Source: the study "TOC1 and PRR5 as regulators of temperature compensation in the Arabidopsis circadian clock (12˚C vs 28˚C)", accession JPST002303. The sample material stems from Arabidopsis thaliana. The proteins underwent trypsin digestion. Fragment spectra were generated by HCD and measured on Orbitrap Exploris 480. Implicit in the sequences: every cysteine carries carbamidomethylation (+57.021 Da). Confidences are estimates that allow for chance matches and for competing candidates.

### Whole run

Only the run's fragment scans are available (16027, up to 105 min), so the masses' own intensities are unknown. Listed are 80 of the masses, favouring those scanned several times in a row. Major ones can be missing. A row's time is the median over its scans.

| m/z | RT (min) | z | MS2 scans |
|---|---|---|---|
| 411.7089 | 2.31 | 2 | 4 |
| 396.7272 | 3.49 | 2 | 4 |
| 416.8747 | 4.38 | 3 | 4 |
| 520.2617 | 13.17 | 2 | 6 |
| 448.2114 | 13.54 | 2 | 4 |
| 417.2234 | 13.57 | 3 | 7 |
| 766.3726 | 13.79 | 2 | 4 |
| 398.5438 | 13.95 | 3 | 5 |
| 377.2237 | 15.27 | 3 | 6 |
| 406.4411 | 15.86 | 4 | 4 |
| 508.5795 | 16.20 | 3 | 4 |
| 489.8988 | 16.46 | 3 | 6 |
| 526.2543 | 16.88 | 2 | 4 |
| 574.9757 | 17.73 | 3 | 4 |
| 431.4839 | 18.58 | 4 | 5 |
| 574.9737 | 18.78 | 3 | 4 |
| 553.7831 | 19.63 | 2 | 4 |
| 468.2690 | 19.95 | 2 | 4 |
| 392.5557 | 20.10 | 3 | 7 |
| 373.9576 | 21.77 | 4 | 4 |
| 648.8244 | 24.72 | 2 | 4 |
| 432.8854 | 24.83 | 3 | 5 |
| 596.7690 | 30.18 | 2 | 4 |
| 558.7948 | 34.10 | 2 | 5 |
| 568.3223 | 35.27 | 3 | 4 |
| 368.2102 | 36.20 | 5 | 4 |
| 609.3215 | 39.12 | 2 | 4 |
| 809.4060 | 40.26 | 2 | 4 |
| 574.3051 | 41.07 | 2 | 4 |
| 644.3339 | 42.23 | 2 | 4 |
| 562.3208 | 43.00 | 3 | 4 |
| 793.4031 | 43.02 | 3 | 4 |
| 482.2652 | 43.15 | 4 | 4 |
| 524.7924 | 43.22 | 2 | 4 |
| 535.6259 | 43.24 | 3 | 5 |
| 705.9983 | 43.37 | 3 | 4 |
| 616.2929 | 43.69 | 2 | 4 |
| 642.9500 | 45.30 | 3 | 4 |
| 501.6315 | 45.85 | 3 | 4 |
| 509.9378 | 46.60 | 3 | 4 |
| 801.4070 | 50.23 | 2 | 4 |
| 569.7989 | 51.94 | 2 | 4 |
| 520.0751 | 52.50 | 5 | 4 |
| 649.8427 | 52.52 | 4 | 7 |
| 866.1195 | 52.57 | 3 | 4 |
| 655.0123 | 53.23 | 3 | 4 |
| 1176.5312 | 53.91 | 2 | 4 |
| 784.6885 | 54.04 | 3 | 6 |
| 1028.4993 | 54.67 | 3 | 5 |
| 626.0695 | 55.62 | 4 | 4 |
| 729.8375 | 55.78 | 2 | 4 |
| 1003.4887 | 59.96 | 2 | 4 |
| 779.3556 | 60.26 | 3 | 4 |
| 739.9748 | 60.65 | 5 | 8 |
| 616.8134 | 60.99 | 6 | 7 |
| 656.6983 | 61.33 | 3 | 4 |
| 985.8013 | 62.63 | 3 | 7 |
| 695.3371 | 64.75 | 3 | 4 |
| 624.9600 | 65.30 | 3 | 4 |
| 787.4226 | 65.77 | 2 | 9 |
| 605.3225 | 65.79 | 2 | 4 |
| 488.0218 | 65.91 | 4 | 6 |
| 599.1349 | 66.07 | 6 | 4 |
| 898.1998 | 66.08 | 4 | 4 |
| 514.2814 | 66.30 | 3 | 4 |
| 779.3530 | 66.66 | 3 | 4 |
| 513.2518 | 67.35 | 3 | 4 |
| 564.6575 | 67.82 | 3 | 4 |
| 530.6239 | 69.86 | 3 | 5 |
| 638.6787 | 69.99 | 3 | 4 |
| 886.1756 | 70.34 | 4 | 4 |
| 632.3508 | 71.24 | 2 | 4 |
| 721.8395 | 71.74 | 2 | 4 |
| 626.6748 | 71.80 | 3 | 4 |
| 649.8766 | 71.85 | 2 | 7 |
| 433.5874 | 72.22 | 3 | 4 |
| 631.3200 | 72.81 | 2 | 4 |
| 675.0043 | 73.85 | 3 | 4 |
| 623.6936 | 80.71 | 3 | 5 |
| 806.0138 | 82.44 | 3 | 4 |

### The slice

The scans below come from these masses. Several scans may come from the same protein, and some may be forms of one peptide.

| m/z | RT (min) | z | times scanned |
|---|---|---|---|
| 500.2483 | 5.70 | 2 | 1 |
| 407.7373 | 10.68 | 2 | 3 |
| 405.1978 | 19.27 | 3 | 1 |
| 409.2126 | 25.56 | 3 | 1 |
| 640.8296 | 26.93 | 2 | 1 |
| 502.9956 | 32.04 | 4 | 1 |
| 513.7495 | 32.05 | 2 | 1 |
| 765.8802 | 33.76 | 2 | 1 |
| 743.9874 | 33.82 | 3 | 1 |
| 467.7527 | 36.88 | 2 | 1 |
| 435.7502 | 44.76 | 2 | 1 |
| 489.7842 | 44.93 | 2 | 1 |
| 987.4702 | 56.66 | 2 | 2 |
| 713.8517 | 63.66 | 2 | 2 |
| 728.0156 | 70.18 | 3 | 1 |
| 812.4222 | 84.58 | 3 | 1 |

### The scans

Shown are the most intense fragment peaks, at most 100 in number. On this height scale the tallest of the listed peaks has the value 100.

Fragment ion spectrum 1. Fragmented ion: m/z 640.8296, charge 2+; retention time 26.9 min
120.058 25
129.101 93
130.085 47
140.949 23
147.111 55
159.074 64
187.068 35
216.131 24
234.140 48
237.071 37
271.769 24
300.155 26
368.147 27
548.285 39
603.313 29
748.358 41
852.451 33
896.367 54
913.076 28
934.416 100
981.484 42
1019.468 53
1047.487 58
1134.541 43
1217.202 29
Peptide call: GELEYRGELSK (confident)
Source protein: Acetyl-coenzyme A carboxylase carboxyl transferase subunit beta, chloroplastic (accD, P56765)
Matched peaks:
* 147.111 = y1
* 234.140 = y2
* 852.451 = y7
* 981.484 = y8
* 187.068 = b2
* 300.155 = b3
* 748.358 = b6
* 934.416 = b8
* 1047.487 = b9
* 1134.541 = b10
* 129.101 = y1-H2O
* 130.085 = y1-NH3
* 216.131 = y2-H2O
* 603.313 = y10-H2O 2+
* 159.074 = a2

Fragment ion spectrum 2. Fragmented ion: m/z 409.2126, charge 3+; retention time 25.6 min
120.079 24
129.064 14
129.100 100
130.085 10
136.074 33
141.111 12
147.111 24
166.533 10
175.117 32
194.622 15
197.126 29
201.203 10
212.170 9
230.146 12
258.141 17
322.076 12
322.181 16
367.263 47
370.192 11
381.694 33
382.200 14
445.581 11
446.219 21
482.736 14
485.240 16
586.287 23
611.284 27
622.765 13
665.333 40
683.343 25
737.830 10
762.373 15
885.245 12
Peptide call: TKESPPTYFR (probable)
Source protein: V-type proton ATPase subunit a3 (VHA-a3, Q8W4S4)
Matched peaks:
* 175.117 = y1
* 322.181 = y2
* 485.240 = y3
* 586.287 = y4
* 683.343 = y5
* 230.146 = b2
* 446.219 = b4
* 665.333 = y5-H2O
* 762.373 = y6-H2O
* 381.694 = y6-H2O 2+
* 120.079 = immonium F
* 136.074 = immonium Y

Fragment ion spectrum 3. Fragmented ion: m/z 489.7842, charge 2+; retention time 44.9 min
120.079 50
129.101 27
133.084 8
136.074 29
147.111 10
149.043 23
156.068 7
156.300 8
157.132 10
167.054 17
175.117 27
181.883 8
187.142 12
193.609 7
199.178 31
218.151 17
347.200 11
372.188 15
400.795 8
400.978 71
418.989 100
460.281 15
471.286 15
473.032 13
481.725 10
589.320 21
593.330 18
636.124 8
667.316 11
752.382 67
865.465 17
Peptide call: ILYELTAR (confident)
Source protein: Armadillo repeat-containing protein LFR (LFR, Q9LS90)
Matched peaks:
* 175.117 = y1
* 347.200 = y3
* 460.281 = y4
* 589.320 = y5
* 752.382 = y6
* 865.465 = y7
* 199.178 = a2
* 136.074 = immonium Y

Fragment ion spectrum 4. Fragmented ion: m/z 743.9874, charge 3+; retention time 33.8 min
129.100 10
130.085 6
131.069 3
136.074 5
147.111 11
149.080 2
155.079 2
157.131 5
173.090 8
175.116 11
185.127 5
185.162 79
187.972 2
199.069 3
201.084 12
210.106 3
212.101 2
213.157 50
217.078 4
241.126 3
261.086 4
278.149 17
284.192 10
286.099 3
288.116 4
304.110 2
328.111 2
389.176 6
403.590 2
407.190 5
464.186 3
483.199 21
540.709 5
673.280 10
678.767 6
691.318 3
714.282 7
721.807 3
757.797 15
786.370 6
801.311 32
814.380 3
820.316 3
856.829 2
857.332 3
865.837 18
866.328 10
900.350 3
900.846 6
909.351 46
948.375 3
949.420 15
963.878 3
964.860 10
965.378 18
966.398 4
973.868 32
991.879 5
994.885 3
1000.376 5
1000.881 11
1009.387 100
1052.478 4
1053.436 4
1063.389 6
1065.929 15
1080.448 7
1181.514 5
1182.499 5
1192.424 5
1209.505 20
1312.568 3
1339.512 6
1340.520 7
Peptide call: VLAESESSAFEDQCGRCER (confident)
Source protein: Beta carbonic anhydrase 2, chloroplastic (BCA2, P42737)
Matched peaks:
* 175.116 = y1
* 464.186 = y3
* 483.199 = y7 2+
* 540.709 = y8 2+
* 678.767 = y10 2+
* 714.282 = y11 2+
* 757.797 = y12 2+
* 801.311 = y13 2+
* 865.837 = y14 2+
* 909.351 = y15 2+
* 973.868 = y16 2+
* 1009.387 = y17 2+
* 1065.929 = y18 2+
* 213.157 = b2
* 284.192 = b3
* 963.878 = b17 2+
* 820.316 = y6-NH3
* 1063.389 = y8-NH3
* 1192.424 = y9-NH3
* 856.829 = y14-H2O 2+
* 900.350 = y15-H2O 2+
* 900.846 = y15-NH3 2+
* 964.860 = y16-H2O 2+
* 1000.376 = y17-H2O 2+
* 1000.881 = y17-NH3 2+
* 185.162 = a2
* 157.131 = int(LA-CO)
* 173.090 = int(AE-CO)
* 185.127 = int(LA)
* 199.069 = int(ES-H2O)
* 201.084 = int(AE)
* 217.078 = int(ES)
* 286.099 = int(SES-H2O)
* 288.116 = int(AES)
* 304.110 = int(SES)
* 857.332 = y14-H2O 2+ isotope
Probably mixed in: TREGNDLYMEMK [z=2] - y1 147.111, y2 278.149, y3 407.190, b6 673.280, b8 949.420, b10 1209.505

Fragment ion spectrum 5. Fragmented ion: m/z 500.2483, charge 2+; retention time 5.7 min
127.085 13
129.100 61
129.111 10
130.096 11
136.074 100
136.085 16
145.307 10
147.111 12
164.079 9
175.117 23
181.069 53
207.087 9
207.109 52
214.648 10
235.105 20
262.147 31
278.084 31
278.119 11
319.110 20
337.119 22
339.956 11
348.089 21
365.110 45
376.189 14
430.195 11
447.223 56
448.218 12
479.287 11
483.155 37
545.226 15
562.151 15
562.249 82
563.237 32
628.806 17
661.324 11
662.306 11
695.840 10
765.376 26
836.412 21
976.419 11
Peptide call: FSDNVVYR (unlikely); else YAGNDFKGK (unlikely)
More than one peptide fits the precursor and some of the fragments.
Source protein: RING-type domain-containing protein (AN1_LOCUS8928, A0A654EXH4), if the peptide is right
Matched peaks for the leading candidate:
* 175.117 = y1
* 765.376 = y6
* 235.105 = b2
* 563.237 = b5
* 662.306 = b6
* 545.226 = b5-H2O
* 207.109 = a2
* 129.111 = immonium R
* 136.074 = immonium Y

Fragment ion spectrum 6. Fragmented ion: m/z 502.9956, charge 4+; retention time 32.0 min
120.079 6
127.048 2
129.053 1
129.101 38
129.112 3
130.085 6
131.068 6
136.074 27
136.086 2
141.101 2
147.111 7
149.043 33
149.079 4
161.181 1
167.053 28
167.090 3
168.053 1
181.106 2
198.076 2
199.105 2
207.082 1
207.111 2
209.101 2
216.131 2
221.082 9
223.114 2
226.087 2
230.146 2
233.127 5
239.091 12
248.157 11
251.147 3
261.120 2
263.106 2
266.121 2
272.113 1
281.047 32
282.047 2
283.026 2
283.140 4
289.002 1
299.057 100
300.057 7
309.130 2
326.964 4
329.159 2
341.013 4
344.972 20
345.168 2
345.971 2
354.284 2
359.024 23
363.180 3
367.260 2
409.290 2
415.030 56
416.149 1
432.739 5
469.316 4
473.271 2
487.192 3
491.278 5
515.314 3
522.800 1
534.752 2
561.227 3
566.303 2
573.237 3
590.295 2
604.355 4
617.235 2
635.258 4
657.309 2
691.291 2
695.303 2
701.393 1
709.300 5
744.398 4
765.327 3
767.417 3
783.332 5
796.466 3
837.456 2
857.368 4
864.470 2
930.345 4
Peptide call: SKGDNDLHYDPYIKDTK (probable)
Source protein: Acetyl-coenzyme A carboxylase carboxyl transferase subunit beta, chloroplastic (accD, P56765)
Matched peaks:
* 147.111 = y1
* 248.157 = y2
* 363.180 = y3
* 491.278 = y4
* 604.355 = y5
* 767.417 = y6
* 864.470 = y7
* 432.739 = y7 2+
* 216.131 = b2
* 617.235 = b6
* 309.130 = b6 2+
* 573.237 = b10 2+
* 129.101 = y1-H2O
* 130.085 = y1-NH3
* 230.146 = y2-H2O
* 345.168 = y3-H2O
* 473.271 = y4-H2O
* 199.105 = b2-NH3
* 136.074 = immonium Y

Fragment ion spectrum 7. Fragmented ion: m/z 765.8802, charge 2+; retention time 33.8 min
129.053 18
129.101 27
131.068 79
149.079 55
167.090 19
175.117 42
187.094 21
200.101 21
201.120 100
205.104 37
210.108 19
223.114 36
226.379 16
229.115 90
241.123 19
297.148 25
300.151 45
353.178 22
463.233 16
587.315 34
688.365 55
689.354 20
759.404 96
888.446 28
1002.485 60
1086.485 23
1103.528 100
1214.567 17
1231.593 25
Peptide call: DLAQTNEATANNLR (probable); else DIAQTNEANANTLR (unlikely)
More than one peptide fits the precursor and some of the fragments.
Source protein: BOI-related E3 ubiquitin-protein ligase 1 (BRG1, Q9FHE4)
Matched peaks for the leading candidate:
* 175.117 = y1
* 587.315 = y5
* 688.365 = y6
* 759.404 = y7
* 888.446 = y8
* 1002.485 = y9
* 1103.528 = y10
* 1231.593 = y11
* 229.115 = b2
* 300.151 = b3
* 1086.485 = y10-NH3
* 1214.567 = y11-NH3
* 201.120 = a2
* 200.101 = int(AQ)

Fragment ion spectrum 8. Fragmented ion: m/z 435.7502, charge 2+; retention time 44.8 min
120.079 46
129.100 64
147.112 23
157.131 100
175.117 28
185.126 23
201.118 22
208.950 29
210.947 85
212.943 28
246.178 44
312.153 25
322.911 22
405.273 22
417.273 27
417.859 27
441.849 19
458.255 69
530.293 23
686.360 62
Peptide call: AIDLPDVK (confident)
Source protein: Nucleoporin-like protein (At5g20200, F4K465)
Matched peaks:
* 147.112 = y1
* 246.178 = y2
* 458.255 = y4
* 686.360 = y6
* 185.126 = b2
* 129.100 = y1-H2O
* 157.131 = a2
* 312.153 = int(PDV)

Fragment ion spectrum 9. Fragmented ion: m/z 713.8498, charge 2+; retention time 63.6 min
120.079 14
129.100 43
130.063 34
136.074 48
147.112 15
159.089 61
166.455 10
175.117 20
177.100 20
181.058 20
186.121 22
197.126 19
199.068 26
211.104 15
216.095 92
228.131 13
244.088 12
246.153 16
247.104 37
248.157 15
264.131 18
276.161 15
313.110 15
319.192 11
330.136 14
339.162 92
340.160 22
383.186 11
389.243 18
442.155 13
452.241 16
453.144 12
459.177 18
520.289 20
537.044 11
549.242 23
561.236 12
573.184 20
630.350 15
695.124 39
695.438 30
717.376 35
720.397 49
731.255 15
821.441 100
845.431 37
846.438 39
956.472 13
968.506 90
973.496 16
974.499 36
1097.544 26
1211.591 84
Peptide call: SQNEFTSIMLTR (confident)
Source protein: hypothetical protein (At1g27090, A0A178W3A8)
Matched peaks:
* 175.117 = y1
* 276.161 = y2
* 389.243 = y3
* 520.289 = y4
* 720.397 = y6
* 821.441 = y7
* 968.506 = y8
* 1097.544 = y9
* 1211.591 = y10
* 216.095 = b2
* 330.136 = b3
* 459.177 = b4
* 199.068 = b2-NH3
* 313.110 = b3-NH3
* 442.155 = b4-NH3
* 120.079 = immonium F

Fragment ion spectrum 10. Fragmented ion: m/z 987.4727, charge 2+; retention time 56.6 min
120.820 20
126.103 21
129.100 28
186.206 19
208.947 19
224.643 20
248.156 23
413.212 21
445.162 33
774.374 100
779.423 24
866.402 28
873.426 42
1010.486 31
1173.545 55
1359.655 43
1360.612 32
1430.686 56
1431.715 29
Peptide call: DGASGGVASVYHVGPEGWTK (probable)
Source protein: Proteasome subunit beta type-5-A (PBE1, O23717)
Matched peaks:
* 248.156 = y2
* 774.374 = y7
* 873.426 = y8
* 1010.486 = y9
* 1173.545 = y10
* 1359.655 = y12
* 1430.686 = y13
* 445.162 = b6
* 129.100 = y1-H2O

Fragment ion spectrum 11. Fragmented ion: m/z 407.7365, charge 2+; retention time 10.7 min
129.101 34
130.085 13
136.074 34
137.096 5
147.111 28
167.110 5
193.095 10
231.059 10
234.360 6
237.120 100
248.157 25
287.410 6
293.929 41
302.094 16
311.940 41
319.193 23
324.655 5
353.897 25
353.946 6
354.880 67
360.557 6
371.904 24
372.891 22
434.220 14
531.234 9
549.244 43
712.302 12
Peptide call: no peptide assigned

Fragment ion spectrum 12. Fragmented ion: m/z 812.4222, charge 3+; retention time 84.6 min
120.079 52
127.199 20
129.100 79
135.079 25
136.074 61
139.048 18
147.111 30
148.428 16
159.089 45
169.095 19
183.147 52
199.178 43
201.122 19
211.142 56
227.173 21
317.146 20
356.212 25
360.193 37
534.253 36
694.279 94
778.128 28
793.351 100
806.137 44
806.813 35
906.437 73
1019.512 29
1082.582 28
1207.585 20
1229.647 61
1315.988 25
Peptide call: LIEYATNQCLPLILVCSSGGAR (probable)
Source protein: Acetyl-coenzyme A carboxylase carboxyl transferase subunit beta, chloroplastic (accD, P56765)
Matched peaks:
* 360.193 = y4
* 534.253 = y6
* 694.279 = y7
* 793.351 = y8
* 906.437 = y9
* 1019.512 = y10
* 1229.647 = y12
* 227.173 = b2
* 356.212 = b3
* 199.178 = a2
* 183.147 = int(LP-CO)
* 211.142 = int(LP)
* 136.074 = immonium Y

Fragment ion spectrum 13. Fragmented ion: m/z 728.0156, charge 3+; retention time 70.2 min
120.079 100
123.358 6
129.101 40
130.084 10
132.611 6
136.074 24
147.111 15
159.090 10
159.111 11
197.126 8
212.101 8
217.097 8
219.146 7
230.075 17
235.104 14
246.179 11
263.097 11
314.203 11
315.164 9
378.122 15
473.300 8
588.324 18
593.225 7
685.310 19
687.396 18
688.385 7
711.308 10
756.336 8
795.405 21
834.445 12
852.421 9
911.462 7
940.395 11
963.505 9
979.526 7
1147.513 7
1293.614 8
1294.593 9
Peptide call: FDDTNPAKESNEFVDNLVK (confident)
Source protein: Glutamate--tRNA ligase, cytoplasmic (At5g26710, O82462)
Matched peaks:
* 147.111 = y1
* 246.179 = y2
* 473.300 = y4
* 588.324 = y5
* 687.396 = y6
* 834.445 = y7
* 963.505 = y8
* 1293.614 = y11
* 795.405 = y14 2+
* 852.421 = y15 2+
* 263.097 = b2
* 378.122 = b3
* 593.225 = b5
* 129.101 = y1-H2O
* 130.084 = y1-NH3
* 235.104 = a2
* 212.101 = int(NP)
* 230.075 = int(DN)
* 120.079 = immonium F

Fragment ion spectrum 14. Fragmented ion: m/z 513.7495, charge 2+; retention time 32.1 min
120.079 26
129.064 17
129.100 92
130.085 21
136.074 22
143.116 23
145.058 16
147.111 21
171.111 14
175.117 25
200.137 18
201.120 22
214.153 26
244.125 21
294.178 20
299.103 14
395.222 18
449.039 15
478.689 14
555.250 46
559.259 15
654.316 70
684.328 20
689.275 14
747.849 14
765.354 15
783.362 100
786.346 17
Peptide call: SGVEVCTFK (confident)
Source protein: Plasma membrane fusion protein (At5g42765, F4K329)
Matched peaks:
* 147.111 = y1
* 294.178 = y2
* 395.222 = y3
* 555.250 = y4
* 654.316 = y5
* 783.362 = y6
* 145.058 = b2
* 244.125 = b3
* 129.100 = y1-H2O
* 130.085 = y1-NH3
* 765.354 = y6-H2O
* 120.079 = immonium F

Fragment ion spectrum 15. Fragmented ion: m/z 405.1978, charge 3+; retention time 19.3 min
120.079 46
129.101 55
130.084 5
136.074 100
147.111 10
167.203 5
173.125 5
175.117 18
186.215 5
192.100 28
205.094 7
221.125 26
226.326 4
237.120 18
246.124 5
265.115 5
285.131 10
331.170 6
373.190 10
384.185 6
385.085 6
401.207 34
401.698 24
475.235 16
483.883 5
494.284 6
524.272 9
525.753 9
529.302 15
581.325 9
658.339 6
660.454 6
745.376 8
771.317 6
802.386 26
Peptide call: YTFGSEKPER (confident)
Source protein: Nucleoporin-like protein (At5g20200, F4K465)
Matched peaks:
* 175.117 = y1
* 401.207 = y3
* 529.302 = y4
* 658.339 = y5
* 745.376 = y6
* 373.190 = y6 2+
* 802.386 = y7
* 401.698 = y7 2+
* 475.235 = y8 2+
* 525.753 = y9 2+
* 265.115 = b2
* 192.100 = y3-H2O 2+
* 237.120 = a2
* 384.185 = a3
* 205.094 = int(FG)
* 120.079 = immonium F
* 136.074 = immonium Y

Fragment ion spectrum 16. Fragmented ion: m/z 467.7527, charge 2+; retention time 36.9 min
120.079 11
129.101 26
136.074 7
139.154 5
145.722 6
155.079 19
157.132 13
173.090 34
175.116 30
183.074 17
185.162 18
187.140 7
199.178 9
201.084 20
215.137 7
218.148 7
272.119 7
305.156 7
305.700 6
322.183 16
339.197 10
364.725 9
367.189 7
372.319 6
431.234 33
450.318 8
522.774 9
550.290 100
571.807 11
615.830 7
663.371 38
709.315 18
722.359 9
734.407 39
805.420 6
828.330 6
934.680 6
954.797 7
Peptide call: SPSIDLFR (probable)
Source protein: F-box/LRR-repeat/kelch-repeat protein At2g29770 (At2g29770, O82379)
Matched peaks:
* 175.116 = y1
* 322.183 = y2
* 550.290 = y4
* 663.371 = y5
* 272.119 = b3
* 305.156 = y2-NH3
* 367.189 = b4-H2O
* 120.079 = immonium F

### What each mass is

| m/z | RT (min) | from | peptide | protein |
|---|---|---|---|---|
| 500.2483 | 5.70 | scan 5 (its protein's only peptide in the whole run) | FSDNVVYR (only a guess) | RING-type domain-containing protein (A0A654EXH4), if the peptide is right (rests on one peptide) |
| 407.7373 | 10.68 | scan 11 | not assigned | - |
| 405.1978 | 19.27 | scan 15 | YTFGSEKPER | Nucleoporin-like protein (F4K465) |
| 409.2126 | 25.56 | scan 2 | TKESPPTYFR | VHA-a3 |
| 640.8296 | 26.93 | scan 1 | GELEYRGELSK | accD |
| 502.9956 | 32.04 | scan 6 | SKGDNDLHYDPYIKDTK | accD |
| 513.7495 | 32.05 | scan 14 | SGVEVCTFK | Plasma membrane fusion protein (F4K329) |
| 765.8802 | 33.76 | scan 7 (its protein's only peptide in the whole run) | DLAQTNEATANNLR | BRG1 (rests on one peptide) |
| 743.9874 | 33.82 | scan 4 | VLAESESSAFEDQCGRCER | BCA2 |
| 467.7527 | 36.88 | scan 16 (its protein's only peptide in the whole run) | SPSIDLFR | At2g29770 (rests on one peptide) |
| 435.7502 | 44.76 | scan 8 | AIDLPDVK | Nucleoporin-like protein (F4K465) |
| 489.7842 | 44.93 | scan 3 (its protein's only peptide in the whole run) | ILYELTAR | LFR (rests on one peptide) |
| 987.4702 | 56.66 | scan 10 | DGASGGVASVYHVGPEGWTK | PBE1 |
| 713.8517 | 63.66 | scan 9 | SQNEFTSIMLTR | hypothetical protein (A0A178W3A8) |
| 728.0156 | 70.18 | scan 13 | FDDTNPAKESNEFVDNLVK | At5g26710 |
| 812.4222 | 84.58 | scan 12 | LIEYATNQCLPLILVCSSGGAR | accD |

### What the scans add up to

- Scans 1, 6 and 12: 3 peptides of Acetyl-coenzyme A carboxylase carboxyl transferase subunit beta, chloroplastic (accD, P56765). These scans cover residues 13-23, 131-147 and 347-368 of its 488 residues.
- Scans 8 and 15: 2 peptides of Nucleoporin-like protein (At5g20200, F4K465). These scans cover residues 186-193 and 740-749 of its 762 residues.